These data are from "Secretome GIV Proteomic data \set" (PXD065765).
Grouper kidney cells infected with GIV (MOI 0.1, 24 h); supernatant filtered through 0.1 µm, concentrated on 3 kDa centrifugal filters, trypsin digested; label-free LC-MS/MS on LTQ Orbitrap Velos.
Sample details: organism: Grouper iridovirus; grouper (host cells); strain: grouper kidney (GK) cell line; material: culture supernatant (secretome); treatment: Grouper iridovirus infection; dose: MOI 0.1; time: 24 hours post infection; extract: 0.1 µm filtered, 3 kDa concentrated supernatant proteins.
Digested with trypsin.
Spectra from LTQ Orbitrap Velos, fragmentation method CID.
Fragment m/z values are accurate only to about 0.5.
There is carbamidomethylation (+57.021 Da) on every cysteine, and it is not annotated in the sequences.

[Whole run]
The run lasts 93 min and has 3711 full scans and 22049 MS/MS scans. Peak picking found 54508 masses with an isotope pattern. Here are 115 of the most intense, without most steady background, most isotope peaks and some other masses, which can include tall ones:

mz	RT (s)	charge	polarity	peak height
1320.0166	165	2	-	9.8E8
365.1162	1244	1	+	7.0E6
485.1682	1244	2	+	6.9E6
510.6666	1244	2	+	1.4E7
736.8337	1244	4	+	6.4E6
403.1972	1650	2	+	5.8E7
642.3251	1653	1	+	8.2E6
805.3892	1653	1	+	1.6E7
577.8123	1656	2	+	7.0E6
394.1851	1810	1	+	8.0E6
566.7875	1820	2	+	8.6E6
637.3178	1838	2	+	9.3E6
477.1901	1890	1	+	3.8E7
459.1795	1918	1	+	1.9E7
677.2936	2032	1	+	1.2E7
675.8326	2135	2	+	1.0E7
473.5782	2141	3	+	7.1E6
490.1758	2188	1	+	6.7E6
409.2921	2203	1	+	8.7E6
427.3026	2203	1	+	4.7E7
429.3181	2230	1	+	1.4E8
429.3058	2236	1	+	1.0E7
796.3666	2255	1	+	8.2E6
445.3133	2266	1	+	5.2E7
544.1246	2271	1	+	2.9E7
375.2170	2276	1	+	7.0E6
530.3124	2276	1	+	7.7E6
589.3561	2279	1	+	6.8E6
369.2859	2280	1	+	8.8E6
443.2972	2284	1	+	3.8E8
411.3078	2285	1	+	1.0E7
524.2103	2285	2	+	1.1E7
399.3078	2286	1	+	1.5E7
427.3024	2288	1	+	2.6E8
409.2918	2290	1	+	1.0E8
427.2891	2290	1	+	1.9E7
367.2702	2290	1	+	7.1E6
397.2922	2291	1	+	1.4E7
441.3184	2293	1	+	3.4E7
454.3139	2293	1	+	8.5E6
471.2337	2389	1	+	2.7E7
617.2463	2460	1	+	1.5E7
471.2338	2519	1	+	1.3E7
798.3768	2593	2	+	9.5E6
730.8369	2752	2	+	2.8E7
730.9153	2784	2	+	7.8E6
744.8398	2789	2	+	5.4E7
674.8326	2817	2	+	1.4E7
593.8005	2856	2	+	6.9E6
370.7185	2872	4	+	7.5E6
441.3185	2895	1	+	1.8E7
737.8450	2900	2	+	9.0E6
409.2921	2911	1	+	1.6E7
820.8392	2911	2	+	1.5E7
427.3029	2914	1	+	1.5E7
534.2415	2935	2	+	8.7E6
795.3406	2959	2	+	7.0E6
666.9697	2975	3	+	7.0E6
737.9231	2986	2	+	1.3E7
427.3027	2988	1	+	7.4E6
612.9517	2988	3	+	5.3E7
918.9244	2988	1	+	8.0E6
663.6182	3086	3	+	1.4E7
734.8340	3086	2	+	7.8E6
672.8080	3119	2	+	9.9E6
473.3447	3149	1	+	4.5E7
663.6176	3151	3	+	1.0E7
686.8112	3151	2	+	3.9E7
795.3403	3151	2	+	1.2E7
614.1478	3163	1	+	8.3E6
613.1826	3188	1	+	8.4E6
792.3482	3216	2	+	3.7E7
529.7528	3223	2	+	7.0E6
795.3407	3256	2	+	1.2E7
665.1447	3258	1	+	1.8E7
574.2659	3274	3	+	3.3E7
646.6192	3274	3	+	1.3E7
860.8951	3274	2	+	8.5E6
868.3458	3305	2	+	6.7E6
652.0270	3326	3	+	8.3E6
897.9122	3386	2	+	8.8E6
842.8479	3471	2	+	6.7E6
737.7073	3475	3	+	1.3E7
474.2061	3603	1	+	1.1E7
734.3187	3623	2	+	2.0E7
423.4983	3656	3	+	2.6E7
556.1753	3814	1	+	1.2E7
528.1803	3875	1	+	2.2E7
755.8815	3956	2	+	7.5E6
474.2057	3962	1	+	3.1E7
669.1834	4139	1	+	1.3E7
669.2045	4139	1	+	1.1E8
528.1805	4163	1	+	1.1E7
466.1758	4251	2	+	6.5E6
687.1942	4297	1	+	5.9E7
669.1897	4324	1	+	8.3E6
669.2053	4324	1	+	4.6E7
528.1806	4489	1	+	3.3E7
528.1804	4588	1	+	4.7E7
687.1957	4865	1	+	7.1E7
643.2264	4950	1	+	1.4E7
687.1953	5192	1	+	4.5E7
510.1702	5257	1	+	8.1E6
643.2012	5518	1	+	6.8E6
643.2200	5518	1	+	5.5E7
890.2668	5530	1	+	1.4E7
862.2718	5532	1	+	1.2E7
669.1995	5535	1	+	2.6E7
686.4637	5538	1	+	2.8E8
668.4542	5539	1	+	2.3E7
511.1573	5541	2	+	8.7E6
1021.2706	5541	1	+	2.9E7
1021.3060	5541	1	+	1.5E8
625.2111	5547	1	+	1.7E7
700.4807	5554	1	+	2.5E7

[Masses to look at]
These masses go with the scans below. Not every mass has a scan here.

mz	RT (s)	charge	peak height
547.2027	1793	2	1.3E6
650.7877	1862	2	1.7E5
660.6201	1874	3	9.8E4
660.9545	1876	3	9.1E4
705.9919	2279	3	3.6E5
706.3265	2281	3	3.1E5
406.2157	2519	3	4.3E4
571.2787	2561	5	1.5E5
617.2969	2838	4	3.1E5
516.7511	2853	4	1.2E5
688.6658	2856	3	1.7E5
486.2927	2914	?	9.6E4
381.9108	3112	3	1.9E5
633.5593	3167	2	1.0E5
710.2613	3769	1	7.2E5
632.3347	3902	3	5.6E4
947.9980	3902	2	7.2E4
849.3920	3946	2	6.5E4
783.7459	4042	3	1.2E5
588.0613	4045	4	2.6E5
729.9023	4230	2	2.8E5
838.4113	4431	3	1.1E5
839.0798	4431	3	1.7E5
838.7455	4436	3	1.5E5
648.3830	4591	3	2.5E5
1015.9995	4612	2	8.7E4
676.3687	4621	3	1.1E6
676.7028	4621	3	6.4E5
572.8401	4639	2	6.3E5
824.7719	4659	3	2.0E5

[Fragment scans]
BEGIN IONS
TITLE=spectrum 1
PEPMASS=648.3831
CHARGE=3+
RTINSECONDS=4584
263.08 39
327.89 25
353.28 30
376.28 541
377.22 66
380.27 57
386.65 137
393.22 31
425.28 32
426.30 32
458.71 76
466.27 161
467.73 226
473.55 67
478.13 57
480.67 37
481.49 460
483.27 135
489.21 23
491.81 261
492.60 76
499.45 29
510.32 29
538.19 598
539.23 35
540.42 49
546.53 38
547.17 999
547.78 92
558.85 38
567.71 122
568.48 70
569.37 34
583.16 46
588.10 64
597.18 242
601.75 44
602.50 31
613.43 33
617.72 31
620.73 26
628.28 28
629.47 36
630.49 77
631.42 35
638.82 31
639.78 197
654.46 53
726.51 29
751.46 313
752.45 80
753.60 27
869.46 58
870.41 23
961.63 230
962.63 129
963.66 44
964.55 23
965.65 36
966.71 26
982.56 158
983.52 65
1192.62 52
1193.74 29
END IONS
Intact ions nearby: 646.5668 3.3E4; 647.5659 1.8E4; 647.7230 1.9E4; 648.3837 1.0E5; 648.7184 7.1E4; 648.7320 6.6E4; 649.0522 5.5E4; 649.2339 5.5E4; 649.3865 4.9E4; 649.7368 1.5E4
Peak identities: y10 2+ 538.19 | y7 2+ 376.28 | y9 2+ 481.49 | y7 751.46 | b9 2+ 491.81 | b11 2+ 597.18 | y9 961.63 | b9 982.56 | y9 iso1 962.63 | y7 iso1 752.45 | b9 iso1 983.52 | b8 869.46 | y6 654.46 | b11 1192.62 | b3-NH3 353.28 | b11 iso1 1193.74 | b8 iso1 870.41
Ranking:
1) QKLPSGEEIPLPPIVLGR (prob. 0.90)

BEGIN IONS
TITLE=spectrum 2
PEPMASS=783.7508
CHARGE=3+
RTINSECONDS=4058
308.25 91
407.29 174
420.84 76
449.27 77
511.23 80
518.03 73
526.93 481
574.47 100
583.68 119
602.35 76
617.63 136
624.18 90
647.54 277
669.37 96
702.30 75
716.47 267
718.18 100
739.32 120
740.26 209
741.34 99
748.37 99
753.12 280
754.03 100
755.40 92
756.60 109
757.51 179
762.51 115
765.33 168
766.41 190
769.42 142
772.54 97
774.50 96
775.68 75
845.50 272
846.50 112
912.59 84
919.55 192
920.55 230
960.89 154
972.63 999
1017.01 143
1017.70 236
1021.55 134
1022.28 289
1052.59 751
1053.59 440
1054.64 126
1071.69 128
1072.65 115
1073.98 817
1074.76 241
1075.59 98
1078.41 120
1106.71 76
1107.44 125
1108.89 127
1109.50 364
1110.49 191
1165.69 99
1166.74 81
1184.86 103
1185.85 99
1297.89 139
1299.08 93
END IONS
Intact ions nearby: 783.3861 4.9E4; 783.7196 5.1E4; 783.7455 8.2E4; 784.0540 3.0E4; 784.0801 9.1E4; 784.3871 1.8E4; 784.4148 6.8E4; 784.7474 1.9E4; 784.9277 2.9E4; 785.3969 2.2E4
Peak identities: y9 1052.59 | y9 2+ 526.93 | y9 iso1 1053.59 | y13 2+ 753.12 | b8 845.50 | b7 716.47 | y6-NH3 766.41 | b4 407.29 | b12 1297.89 | y18 2+ 1021.55 | b10 1071.69 | y19 2+ 1078.41 | b8 iso1 846.50 | y10-H2O 2+ 574.47 | y10 1165.69 | b12 iso1 1299.08 | b14 2+ 755.40 | b3 308.25 | y7 2+ 420.84 | y20 2+ 1106.71
Ranking:
1) HGIVPIVEPEILPDGDHDLKR (prob. 0.99)

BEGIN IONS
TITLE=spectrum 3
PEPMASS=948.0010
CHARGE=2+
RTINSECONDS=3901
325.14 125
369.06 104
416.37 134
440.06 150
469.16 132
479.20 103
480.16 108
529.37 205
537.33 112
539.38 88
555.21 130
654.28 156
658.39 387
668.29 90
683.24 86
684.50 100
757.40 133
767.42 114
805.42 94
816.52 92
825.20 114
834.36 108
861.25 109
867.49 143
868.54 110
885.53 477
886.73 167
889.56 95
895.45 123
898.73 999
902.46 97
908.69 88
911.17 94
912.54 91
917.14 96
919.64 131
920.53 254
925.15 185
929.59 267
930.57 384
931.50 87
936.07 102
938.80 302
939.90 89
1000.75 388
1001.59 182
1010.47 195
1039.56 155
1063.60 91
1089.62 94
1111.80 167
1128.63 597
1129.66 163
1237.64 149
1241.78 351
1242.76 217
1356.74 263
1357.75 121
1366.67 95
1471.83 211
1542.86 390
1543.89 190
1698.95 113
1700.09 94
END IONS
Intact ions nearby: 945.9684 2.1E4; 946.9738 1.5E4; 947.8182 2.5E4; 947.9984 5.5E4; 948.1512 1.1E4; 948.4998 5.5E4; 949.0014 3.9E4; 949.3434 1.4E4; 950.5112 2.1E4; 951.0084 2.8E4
Peak identities: y16 2+ 898.73 | y9 1128.63 | y7 885.53 | y13 1542.86 | y8 1000.75 | y5 658.39 | y10 1241.78 | parent-H2O 2+ 938.80 | y11 1356.74 | y10 iso1 1242.76 | y12 1471.83 | y4 529.37 | b10 1010.47 | y13 iso1 1543.89 | y8 iso1 1001.59 | y7 iso1 886.73 | y9 iso1 1129.66 | b7 654.28 | b12 1237.64 | y7-H2O or a9 867.49 | y3 416.37 | y6 757.40 | b9 895.45 | y11 iso1 1357.75 | b8 767.42 | y15 1698.95 | b13 1366.67 | y15 iso1 1700.09 | b6 539.38
Ranking:
1) VPGVADDIQDQVELLQR (prob. 0.99)

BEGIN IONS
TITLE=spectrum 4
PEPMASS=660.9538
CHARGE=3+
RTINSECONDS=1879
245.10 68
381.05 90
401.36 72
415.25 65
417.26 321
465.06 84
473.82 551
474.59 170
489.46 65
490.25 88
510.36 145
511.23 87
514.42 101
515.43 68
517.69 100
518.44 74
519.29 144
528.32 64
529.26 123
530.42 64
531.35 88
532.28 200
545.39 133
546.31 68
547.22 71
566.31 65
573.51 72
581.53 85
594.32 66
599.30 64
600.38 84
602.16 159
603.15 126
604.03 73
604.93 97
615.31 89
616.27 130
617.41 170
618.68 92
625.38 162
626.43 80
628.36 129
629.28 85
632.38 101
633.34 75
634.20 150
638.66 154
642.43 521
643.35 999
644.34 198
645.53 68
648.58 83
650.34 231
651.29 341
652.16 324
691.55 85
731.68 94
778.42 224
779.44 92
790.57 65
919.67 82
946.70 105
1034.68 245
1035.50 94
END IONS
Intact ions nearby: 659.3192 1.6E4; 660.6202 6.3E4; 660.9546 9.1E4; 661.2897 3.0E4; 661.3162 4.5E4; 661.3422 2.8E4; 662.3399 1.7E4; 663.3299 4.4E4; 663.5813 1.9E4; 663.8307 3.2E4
Peak identities: y8 2+ 473.82 | y5 650.34 | y6 778.42 | b11 2+ 602.16 | y4 519.29 | a5 545.39 | y5-H2O 632.38 | b9 2+ 517.69 | b13 2+ 731.68 | y6 iso1 779.44 | y9 2+ 531.35 | b10 2+ 566.31
Ranking:
1) TDDKICDADPAQMENTR isolated at M+1 (prob. 0.85)

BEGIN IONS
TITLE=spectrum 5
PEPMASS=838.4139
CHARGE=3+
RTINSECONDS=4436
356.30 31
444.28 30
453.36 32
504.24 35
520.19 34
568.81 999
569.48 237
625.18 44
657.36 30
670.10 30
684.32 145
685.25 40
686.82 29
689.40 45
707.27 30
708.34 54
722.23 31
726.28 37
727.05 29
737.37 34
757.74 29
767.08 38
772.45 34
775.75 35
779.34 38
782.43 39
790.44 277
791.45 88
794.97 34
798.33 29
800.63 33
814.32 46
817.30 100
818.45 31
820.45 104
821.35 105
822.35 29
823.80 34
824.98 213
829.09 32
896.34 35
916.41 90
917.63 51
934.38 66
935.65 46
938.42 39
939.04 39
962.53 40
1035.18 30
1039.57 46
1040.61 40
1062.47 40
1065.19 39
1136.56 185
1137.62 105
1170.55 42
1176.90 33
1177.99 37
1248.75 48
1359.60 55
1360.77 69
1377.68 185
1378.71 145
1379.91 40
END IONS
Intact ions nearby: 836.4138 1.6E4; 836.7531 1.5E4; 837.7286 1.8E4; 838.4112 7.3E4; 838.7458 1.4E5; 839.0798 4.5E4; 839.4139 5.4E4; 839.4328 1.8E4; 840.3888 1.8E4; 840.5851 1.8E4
Peak identities: y10 2+ 568.81 | y13 2+ 790.44 | y10 1136.56 | b12 1377.68 | y6 684.32 | b12 iso1 1378.71 | y10 iso1 1137.62 | b8-H2O 817.30 | b9-H2O 916.41 | b9 934.38 | b11 1248.75 | y9 1039.57 | b12 2+ 689.40 | y6 iso1 685.25 | b10 1062.47 | b8-H2O iso1 818.45 | b7 722.23
Ranking:
1) MLSASTMLVQWEPPEEPNGQIR (prob. 0.90)

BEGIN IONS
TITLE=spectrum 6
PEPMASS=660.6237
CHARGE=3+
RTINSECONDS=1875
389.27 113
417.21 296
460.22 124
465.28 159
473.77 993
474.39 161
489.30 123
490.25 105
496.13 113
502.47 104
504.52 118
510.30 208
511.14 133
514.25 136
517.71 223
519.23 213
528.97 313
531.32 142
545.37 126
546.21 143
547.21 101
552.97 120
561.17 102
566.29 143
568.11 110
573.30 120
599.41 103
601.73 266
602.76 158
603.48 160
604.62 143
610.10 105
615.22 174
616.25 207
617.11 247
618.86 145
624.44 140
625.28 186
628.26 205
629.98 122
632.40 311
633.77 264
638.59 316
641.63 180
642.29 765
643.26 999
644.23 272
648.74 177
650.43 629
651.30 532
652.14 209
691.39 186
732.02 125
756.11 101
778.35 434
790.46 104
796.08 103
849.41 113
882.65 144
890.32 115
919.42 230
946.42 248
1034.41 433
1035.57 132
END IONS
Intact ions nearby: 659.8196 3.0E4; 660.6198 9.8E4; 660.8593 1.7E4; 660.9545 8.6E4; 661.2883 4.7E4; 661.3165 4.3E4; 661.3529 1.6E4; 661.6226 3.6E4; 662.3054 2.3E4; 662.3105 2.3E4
Peak identities: y8 2+ 473.77 | y5 650.43 | y6 778.35 | b9 1034.41 | b11 2+ 601.73 | y8 946.42 | b8 919.42 | b9 2+ 517.71 | y4 519.23 | y15 2+ 882.65 | b10 2+ 566.29 | y9 2+ 531.32 | y11 2+ 624.44 | b9 iso1 1035.57 | b4 or b8 2+ 460.22 | b5 573.30 | y7 849.41 | b14 2+ 796.08
Ranking:
1) TDDKICDADPAQMENTR (prob. 0.99)

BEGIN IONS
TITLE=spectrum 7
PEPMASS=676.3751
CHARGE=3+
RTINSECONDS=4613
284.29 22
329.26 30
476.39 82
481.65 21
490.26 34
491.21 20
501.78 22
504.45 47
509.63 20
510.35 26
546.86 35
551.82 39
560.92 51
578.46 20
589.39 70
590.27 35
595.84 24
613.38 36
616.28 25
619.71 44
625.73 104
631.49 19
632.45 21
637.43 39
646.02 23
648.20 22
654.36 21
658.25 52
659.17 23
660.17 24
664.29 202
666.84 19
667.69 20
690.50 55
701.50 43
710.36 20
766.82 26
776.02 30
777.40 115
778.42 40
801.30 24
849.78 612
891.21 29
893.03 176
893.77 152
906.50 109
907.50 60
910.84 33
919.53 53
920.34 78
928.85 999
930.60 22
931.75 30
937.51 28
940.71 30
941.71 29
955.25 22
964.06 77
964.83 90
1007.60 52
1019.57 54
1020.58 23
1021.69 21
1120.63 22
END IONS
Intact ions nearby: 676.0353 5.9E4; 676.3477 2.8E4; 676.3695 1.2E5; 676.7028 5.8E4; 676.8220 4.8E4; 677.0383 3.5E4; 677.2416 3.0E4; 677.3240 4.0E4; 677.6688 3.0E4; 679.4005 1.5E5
Peak identities: y16 2+ 928.85 | b14 2+ 777.40 | b9 906.50 | y10 2+ 625.73 | b10 1007.60 | b11 1120.63
Ranking:
1) AVGNIIPLQTLWMDNTIK (prob. 0.90)

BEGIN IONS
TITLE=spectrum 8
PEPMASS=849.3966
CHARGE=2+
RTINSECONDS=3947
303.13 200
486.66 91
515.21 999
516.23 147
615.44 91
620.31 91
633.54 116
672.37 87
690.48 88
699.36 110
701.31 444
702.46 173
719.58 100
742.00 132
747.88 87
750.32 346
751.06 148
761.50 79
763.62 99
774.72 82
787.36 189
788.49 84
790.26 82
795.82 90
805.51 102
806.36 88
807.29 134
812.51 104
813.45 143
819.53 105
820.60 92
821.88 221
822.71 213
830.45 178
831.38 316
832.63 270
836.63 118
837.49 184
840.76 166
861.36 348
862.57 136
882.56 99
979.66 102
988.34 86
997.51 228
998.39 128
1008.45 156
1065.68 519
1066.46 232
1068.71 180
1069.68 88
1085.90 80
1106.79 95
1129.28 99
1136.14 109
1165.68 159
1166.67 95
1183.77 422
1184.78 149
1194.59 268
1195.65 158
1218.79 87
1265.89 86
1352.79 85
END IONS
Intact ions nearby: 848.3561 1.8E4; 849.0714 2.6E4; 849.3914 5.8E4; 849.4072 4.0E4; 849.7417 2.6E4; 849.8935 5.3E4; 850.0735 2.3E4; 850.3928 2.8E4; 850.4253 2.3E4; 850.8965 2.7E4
Peak identities: y4 515.21 | y8 1065.68 | y5 701.31 | b10 1183.77 | y6 861.36 | y12 2+ 750.32 | y9 1194.59 | b9 997.51 | y2 303.13 | b8 837.49 | y5 iso1 702.46 | parent-H2O 2+ 840.76 | b10-H2O 1165.68 | y9 iso1 1195.65 | y7 1008.45 | b10 iso1 1184.78 | y4 iso1 516.23 | b9 iso1 998.39 | b6 or y10 2+ 633.54 | b8-H2O 819.53 | b10-H2O iso1 1166.67 | b6-H2O 615.44 | b7 690.48 | b7-H2O 672.37 | y11 1352.79
Ranking:
1) VVFSAEGFCWPDQR (prob. 0.99)

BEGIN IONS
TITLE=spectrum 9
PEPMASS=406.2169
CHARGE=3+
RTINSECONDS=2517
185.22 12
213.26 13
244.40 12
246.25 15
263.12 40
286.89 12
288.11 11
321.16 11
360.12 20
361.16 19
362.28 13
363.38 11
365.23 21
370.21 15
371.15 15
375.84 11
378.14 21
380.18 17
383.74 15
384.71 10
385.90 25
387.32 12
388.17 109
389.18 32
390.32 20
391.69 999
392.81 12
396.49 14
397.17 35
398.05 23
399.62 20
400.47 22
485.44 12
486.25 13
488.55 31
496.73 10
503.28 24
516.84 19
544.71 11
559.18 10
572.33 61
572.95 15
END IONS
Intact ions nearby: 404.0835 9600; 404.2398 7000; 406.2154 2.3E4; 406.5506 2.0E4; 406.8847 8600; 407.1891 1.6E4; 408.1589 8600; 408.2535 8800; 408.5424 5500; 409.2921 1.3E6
Peak identities: b6 572.33 | y4 503.28 | parent-H2O 3+ 400.47
Ranking:
1) GEGQLSAAERAK (prob. 0.20)
2) ASSDVLRQPDK isolated at M+1 (prob. 0.15)
Different peptides fit this precursor.

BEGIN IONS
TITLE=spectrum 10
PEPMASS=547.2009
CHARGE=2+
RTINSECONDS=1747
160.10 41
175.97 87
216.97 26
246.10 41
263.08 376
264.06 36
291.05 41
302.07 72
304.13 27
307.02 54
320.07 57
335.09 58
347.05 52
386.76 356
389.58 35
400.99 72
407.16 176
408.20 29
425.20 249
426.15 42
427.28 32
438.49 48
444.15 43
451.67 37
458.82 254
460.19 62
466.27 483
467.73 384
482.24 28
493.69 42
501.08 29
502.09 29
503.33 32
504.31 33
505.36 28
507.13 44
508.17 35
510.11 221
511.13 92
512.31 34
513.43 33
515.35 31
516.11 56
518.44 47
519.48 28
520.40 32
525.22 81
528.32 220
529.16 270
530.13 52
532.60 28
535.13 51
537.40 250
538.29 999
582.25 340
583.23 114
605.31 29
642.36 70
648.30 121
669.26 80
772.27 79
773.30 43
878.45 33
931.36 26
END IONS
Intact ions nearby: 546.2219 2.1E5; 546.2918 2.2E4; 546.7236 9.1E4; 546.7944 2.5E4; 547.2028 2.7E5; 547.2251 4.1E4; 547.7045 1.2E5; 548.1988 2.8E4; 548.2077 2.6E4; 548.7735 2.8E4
Peak identities: no ion series assigned
Ranking: unknown

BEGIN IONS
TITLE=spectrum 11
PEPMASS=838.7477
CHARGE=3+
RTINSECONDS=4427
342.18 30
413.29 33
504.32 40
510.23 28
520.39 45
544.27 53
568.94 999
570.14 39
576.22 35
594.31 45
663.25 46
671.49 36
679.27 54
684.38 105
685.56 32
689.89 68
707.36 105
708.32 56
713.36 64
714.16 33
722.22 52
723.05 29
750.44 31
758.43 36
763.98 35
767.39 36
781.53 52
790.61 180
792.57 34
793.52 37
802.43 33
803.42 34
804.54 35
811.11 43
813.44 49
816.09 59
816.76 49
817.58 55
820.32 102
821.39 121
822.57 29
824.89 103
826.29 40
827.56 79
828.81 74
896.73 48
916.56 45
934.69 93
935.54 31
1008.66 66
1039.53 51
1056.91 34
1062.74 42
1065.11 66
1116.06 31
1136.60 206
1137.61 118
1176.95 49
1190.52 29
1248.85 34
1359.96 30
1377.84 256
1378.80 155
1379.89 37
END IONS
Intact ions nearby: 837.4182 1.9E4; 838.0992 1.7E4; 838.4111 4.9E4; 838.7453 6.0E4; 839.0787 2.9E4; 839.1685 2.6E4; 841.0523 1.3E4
Peak identities: y10 2+ 568.94 | b12 1377.84 | y10 1136.60 | y13 2+ 790.61 | b12 iso1 1378.80 | y10 iso1 1137.61 | y6 684.38 | b9 934.69 | b7 722.22 | y9 1039.53 | y7 813.44 | b9-H2O 916.56 | b10 1062.74 | y6 iso1 685.56 | b9 iso1 935.54 | b7 iso1 723.05
Ranking:
1) MLSASTMLVQWEPPEEPNGQIR isolated at M+1 (prob. 0.90)

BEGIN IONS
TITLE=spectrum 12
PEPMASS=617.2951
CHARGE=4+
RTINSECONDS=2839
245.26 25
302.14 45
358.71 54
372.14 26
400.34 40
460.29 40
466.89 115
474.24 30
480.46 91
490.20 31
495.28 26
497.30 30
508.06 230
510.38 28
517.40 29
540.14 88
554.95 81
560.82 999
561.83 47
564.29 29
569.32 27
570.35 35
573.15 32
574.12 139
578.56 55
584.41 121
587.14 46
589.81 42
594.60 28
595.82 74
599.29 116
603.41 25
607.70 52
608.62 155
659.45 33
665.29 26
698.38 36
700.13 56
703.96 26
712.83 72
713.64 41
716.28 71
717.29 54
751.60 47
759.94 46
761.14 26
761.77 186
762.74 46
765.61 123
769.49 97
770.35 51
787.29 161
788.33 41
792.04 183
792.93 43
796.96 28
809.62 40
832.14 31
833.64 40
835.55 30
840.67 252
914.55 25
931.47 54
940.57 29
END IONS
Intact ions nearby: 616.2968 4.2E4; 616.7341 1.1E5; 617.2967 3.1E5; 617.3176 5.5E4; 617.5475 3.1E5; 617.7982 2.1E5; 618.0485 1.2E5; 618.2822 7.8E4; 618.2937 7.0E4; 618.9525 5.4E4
Peak identities: no ion series assigned
Ranking: no peptide assigned

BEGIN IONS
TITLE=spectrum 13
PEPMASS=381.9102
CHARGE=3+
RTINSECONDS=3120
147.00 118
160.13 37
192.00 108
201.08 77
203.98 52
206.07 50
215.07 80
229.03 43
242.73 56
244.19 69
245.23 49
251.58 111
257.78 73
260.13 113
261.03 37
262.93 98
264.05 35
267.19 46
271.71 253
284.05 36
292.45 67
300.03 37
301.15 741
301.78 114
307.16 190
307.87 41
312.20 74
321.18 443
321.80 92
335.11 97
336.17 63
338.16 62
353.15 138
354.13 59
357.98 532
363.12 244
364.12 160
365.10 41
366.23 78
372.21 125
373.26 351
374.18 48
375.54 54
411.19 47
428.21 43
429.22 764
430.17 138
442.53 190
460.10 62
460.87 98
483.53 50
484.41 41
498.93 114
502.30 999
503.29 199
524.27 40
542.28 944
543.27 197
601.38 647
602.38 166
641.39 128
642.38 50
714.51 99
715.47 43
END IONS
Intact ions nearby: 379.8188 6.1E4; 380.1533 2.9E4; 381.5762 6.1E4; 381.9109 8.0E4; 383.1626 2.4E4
Peak identities: y8 2+ 429.22 | b5 2+ 301.15 | b5 601.38 | b6 2+ 357.98 | y3 373.26 | b5 iso1 602.38 | y7 2+ 372.21 | y1 147.00 | y2 260.13 | b3 2+ 201.08 | y3 iso1 374.18
Ranking:
1) RMLSLLGILK (prob. 0.80)

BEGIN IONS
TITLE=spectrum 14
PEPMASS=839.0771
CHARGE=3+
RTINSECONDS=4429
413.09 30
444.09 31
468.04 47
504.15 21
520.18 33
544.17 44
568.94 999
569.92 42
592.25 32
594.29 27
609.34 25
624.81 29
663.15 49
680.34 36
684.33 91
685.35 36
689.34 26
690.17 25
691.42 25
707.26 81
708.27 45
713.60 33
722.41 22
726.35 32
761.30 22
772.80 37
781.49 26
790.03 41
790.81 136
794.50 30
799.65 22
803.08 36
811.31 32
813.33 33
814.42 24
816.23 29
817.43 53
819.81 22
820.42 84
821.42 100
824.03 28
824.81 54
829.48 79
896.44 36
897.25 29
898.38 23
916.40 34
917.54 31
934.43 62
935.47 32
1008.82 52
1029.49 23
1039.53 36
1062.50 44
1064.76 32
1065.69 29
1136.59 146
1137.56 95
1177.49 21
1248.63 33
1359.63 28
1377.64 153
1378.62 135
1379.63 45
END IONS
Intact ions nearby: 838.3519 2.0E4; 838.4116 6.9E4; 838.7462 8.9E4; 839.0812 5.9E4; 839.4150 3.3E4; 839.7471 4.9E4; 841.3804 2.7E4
Peak identities: y10 2+ 568.94 | b12 1377.64 | y10 1136.59 | y13 2+ 790.81 | b12 iso1 1378.62 | y10 iso1 1137.56 | y6 684.33 | b9 934.43 | b8-H2O 817.43 | b10 1062.50 | y15 2+ 896.44 | y6 iso1 685.35 | y9 1039.53 | b9-H2O 916.40 | b11 1248.63 | y7 813.33 | b9 iso1 935.47 | y12 2+ 726.35 | b12-H2O 1359.63 | b12 2+ 689.34 | b7 722.41
Ranking:
1) MLSASTMLVQWEPPEEPNGQIR isolated at M+2 (prob. 0.90)

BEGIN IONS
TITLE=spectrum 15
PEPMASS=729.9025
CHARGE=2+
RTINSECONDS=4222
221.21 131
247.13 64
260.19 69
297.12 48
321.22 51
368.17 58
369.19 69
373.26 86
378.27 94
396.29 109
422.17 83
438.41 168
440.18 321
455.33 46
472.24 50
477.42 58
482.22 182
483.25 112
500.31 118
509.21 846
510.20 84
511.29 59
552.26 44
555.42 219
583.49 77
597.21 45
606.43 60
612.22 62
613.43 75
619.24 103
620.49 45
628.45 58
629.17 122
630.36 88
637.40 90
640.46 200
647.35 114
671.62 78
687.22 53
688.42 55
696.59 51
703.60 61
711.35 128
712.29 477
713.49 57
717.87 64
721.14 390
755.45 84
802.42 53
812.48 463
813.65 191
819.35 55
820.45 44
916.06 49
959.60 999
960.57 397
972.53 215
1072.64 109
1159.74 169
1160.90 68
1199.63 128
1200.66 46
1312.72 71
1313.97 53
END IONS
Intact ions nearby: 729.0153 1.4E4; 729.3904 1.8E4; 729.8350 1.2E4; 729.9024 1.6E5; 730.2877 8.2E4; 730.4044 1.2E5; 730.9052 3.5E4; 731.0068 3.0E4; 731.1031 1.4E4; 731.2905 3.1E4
Peak identities: y9 959.60 | y8 812.48 | y9 iso1 960.57 | parent-H2O 2+ 721.14 | y6 640.46 | y8 iso1 813.65 | b5-H2O 482.22 | y11 1159.74 | b12 1199.63 | b5 500.31 | b6 647.35 | y10 1072.64 | y7 2+ 378.27 | y12 2+ 637.40 | y3 373.26 | y7 755.45 | y5 583.49 | b13 1312.72 | y2 260.19 | b4-H2O 369.19 | y11 iso1 1160.90 | b8 819.35 | b8-NH3 802.42 | a5 472.24 | b12 iso1 1200.66
Ranking:
1) NANSIFGDGPIILK (prob. 0.99)

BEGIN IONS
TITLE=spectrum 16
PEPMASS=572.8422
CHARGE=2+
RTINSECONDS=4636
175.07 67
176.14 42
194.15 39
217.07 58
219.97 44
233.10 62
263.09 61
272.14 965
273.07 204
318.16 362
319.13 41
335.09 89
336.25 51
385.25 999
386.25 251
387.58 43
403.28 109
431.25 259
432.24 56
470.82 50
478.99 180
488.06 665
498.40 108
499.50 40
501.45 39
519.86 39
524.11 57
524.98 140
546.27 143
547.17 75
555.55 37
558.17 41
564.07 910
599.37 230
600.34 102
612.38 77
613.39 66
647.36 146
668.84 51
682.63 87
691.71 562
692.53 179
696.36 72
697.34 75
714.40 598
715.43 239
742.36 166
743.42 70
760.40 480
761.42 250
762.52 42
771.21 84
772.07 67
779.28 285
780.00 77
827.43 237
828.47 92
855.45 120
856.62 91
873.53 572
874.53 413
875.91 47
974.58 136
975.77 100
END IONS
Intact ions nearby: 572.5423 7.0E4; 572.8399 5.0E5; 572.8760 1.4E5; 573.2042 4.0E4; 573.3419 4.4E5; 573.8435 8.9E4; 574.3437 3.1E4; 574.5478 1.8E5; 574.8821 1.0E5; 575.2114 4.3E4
Peak identities: y3 385.25 | y2 272.14 | parent-H2O 2+ 564.07 | y8 2+ 488.06 | y6 714.40 | b8 873.53 | b7 760.40 | b8 iso1 874.53 | b3 318.16 | b4 431.25 | y3 iso1 386.25 | b7 iso1 761.42 | y6 iso1 715.43 | y7 827.43 | y5 599.37 | b7-H2O 742.36 | b6 647.36 | b5 546.27 | y8 974.58 | b8-H2O 855.45 | a4 403.28 | y4 498.40 | y5 iso1 600.34 | y8 iso1 975.77 | y7 iso1 828.47 | y6-NH3 697.34 | y6-H2O 696.36 | y1 175.07 | b4 iso1 432.24 | y4 iso1 499.50
Ranking:
1) GIFLDTILPR (prob. 0.99)

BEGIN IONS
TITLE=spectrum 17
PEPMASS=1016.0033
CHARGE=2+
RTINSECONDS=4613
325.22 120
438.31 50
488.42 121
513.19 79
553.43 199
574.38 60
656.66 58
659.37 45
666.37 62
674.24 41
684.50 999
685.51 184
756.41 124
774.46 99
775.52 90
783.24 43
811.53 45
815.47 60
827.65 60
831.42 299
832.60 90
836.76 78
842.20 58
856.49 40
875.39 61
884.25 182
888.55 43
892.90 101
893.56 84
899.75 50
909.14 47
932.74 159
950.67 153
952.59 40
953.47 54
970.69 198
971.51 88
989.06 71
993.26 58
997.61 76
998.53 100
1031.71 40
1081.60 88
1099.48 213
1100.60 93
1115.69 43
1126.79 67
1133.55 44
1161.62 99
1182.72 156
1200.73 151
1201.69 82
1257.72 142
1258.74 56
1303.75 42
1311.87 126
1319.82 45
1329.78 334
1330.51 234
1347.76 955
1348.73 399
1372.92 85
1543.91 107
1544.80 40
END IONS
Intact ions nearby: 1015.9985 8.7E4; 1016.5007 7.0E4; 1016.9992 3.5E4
Peak identities: y6 684.50 | b12 1347.76 | b12 iso1 1348.73 | b12-H2O 1329.78 | y7 831.42 | b10 1099.48 | b9 970.69 | y6 iso1 685.51 | y8 932.74 | b11-H2O 1182.72 | b17 2+ 950.67 | b11 1200.73 | y11 1257.72 | b7-H2O 756.41 | y4 488.42 | b14 1543.91 | b7 774.46 | b10 iso1 1100.60 | y7 iso1 832.60 | b9 iso1 971.51 | b10-H2O 1081.60 | y12 1372.92 | b11 iso1 1201.69 | b5-H2O 513.19 | y6-H2O 666.37 | y14 2+ 815.47 | y11 iso1 1258.74 | b9-NH3 953.47 | a12 1319.82 | b6 659.37 | b14 iso1 1544.80 | b9-H2O 952.59
Ranking:
1) EGSQEKDPVETFPVQLDL (prob. 0.99)

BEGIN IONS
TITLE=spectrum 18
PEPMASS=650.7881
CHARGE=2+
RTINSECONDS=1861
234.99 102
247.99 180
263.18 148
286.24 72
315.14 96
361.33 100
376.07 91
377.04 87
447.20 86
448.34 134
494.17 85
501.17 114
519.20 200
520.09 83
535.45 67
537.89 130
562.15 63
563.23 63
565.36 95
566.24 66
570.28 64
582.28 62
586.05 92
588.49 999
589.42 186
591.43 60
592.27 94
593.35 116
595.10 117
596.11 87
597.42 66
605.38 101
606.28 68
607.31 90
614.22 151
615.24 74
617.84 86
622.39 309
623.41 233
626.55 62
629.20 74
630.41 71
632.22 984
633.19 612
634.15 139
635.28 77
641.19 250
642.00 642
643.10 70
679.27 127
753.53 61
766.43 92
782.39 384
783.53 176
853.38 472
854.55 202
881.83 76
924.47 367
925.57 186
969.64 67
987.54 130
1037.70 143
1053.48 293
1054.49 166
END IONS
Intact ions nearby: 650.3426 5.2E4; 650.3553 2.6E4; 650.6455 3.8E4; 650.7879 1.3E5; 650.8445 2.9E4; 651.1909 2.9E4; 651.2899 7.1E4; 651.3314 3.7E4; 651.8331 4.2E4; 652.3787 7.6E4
Peak identities: parent-H2O 2+ 642.00 | y8 853.38 | y7 782.39 | y9 924.47 | y6 622.39 | y10 1053.48 | y8 iso1 854.55 | b5 519.20 | y9 iso1 925.57 | b2 247.99 | y7 iso1 783.53 | y10 iso1 1054.49 | b6 679.27 | b5-H2O 501.17 | y6-NH3 605.38 | y3 361.33 | y5 565.36 | y11 2+ 607.31 | b5 iso1 520.09
Ranking:
1) SCEAACGGFITK (prob. 0.99)

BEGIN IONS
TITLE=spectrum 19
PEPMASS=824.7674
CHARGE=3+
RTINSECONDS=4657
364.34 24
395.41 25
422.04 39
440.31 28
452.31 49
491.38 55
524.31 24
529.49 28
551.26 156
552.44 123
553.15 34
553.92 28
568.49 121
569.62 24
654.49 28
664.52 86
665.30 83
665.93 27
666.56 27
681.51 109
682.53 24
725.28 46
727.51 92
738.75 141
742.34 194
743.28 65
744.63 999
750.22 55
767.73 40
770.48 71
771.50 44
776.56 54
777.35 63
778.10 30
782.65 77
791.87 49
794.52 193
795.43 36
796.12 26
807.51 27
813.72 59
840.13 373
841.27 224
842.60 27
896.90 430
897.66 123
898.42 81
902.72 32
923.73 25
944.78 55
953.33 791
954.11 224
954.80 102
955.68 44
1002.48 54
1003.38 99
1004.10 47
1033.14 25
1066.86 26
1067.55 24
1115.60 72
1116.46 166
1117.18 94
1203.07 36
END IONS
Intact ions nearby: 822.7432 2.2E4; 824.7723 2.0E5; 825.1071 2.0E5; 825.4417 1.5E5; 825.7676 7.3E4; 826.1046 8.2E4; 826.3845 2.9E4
Peak identities: y19 2+ 953.33 | y18 2+ 896.90 | y17 2+ 840.13 | y15 2+ 742.34 | b8 794.52 | b6-NH3 551.26 | b6 568.49 | b7 681.51 | y10 954.80 | y8 727.51 | b7-NH3 664.52 | b5-NH3 452.31 | y10 iso1 955.68 | b8 iso1 795.43 | b7 iso1 682.53 | b6 iso1 569.62
Ranking:
1) AGNPEVILPVPAFNVINGGSHAGNK (prob. 0.90)

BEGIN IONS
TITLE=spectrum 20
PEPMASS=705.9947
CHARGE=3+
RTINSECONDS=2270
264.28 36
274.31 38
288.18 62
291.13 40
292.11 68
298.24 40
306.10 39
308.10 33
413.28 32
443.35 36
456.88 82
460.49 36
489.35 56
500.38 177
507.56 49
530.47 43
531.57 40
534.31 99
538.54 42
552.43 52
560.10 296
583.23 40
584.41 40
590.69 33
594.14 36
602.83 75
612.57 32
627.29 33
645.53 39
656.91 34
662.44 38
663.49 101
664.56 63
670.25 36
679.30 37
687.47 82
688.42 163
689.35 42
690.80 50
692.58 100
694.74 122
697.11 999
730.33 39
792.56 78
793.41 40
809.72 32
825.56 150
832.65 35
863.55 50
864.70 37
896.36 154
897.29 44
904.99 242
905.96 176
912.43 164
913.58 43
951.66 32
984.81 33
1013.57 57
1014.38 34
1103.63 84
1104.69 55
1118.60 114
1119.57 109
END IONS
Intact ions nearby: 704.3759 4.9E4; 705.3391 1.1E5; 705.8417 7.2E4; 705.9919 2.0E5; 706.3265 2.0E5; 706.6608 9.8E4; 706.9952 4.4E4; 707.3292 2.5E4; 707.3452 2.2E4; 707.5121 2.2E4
Peak identities: y16 2+ 904.99 | y7 912.43 | y6 825.56 | y4 534.31 | b10 1103.63 | y7 2+ 456.88 | b11 2+ 602.83 | y2-H2O 288.18 | y8 1013.57 | b10 iso1 1104.69 | b10 2+ 552.43 | y7 iso1 913.58 | y8 iso1 1014.38 | b2 308.10 | y6 2+ 413.28
Ranking:
1) FCGAEKPEAITSQYNNMR (prob. 0.99)

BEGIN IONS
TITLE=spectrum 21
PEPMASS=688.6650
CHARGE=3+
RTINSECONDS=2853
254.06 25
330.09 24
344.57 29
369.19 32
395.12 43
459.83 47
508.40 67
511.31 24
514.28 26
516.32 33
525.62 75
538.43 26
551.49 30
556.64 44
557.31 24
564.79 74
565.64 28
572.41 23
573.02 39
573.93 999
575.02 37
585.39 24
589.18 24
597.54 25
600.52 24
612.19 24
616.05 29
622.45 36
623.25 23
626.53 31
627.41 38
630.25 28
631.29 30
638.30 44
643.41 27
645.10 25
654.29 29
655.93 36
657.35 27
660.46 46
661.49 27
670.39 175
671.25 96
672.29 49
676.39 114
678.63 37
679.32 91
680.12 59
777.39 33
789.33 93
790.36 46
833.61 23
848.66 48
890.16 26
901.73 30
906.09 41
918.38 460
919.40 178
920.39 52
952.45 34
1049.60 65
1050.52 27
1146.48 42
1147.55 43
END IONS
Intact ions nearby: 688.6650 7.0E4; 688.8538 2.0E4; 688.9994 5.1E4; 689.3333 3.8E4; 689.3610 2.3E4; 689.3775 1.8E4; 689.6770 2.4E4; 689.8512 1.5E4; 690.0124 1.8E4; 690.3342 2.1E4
Peak identities: y10 2+ 573.93 | b7 918.38 | b7 iso1 919.40 | y6-H2O 670.39 | b5 676.39 | y6-H2O iso1 671.25 | y7 or b6 789.33 | b8 2+ 508.40 | y9 1049.60 | y10 1146.48 | y15 2+ 906.09 | y8 952.45 | b3 369.19 | y5 631.29 | y9 iso1 1050.52 | b2 254.06
Ranking:
1) RPDFCLEPPYTGPCKAR (prob. 0.99)

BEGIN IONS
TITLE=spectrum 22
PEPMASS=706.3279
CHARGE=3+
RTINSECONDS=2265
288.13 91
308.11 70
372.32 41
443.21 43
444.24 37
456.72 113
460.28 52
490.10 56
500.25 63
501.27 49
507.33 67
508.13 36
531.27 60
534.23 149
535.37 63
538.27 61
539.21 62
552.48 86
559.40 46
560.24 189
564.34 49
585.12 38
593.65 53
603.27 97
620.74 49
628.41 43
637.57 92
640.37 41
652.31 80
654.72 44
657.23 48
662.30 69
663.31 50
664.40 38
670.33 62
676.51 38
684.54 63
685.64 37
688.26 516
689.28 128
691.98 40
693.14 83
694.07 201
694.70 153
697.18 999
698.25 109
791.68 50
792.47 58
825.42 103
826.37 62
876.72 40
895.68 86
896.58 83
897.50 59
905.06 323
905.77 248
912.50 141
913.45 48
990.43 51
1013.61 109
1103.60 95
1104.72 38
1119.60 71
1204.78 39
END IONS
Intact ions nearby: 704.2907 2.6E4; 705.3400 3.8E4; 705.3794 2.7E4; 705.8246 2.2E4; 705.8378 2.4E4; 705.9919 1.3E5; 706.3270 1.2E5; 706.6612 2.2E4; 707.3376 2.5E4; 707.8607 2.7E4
Peak identities: y5 697.18 | y16 2+ 905.06 | b16 2+ 905.77 | y4 534.23 | y7 912.50 | y7 2+ 456.72 | y5 iso1 698.25 | y8 1013.61 | y6 825.42 | b11 2+ 603.27 | b10 1103.60 | b12-H2O 2+ 637.57 | y2-H2O 288.13 | b10 2+ 552.48 | b6 693.14 | b2 308.11 | y4 iso1 535.37 | y6 iso1 826.37 | b9 990.43 | y7 iso1 913.45 | y15 2+ 876.72 | b11 1204.78 | b10 iso1 1104.72
Ranking:
1) FCGAEKPEAITSQYNNMR isolated at M+1 (prob. 0.99)

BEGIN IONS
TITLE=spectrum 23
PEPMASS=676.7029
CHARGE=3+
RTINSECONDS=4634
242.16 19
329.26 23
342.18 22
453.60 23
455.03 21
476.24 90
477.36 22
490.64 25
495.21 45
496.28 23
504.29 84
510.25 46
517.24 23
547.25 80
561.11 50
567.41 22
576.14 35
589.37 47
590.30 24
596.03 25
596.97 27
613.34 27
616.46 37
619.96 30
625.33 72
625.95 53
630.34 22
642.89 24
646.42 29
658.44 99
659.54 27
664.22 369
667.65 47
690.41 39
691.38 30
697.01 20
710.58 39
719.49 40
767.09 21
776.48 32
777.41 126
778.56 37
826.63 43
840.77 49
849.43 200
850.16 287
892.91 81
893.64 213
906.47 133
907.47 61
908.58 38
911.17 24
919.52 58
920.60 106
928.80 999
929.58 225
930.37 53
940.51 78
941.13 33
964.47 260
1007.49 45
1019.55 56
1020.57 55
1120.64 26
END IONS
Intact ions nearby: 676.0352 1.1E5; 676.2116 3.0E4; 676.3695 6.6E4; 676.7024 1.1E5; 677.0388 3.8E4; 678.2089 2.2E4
Peak identities: y16 2+ 928.80 | b9 906.47 | b14 2+ 777.41 | b10 2+ 504.29 | y10 2+ 625.33 | b10 1007.49 | b13 2+ 719.49 | b17 2+ 941.13 | b11 1120.64 | b4 342.18 | y2-H2O 242.16
Ranking:
1) AVGNIIPLQTLWMDNTIK isolated at M+1 (prob. 0.90)

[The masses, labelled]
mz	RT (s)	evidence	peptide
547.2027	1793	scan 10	unknown
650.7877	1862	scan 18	SCEAACGGFITK
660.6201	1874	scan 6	TDDKICDADPAQMENTR
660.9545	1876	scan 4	TDDKICDADPAQMENTR isolated at M+1
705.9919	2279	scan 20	FCGAEKPEAITSQYNNMR
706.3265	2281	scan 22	FCGAEKPEAITSQYNNMR isolated at M+1
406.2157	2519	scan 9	GEGQLSAAERAK (only a guess)
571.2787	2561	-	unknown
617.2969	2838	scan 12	unknown
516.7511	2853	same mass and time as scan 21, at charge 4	RPDFCLEPPYTGPCKAR
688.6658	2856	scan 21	RPDFCLEPPYTGPCKAR
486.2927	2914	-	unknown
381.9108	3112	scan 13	RMLSLLGILK (uncertain)
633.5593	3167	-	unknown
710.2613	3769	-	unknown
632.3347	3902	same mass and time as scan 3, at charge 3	VPGVADDIQDQVELLQR
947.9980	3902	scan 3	VPGVADDIQDQVELLQR
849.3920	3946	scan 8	VVFSAEGFCWPDQR
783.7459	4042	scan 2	HGIVPIVEPEILPDGDHDLKR
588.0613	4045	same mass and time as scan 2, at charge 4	HGIVPIVEPEILPDGDHDLKR
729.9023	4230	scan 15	NANSIFGDGPIILK
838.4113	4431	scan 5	MLSASTMLVQWEPPEEPNGQIR
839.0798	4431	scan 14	MLSASTMLVQWEPPEEPNGQIR isolated at M+2
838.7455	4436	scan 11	MLSASTMLVQWEPPEEPNGQIR isolated at M+1
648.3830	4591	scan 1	QKLPSGEEIPLPPIVLGR
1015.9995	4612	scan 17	EGSQEKDPVETFPVQLDL
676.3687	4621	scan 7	AVGNIIPLQTLWMDNTIK
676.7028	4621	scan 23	AVGNIIPLQTLWMDNTIK isolated at M+1
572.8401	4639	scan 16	GIFLDTILPR
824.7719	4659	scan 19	AGNPEVILPVPAFNVINGGSHAGNK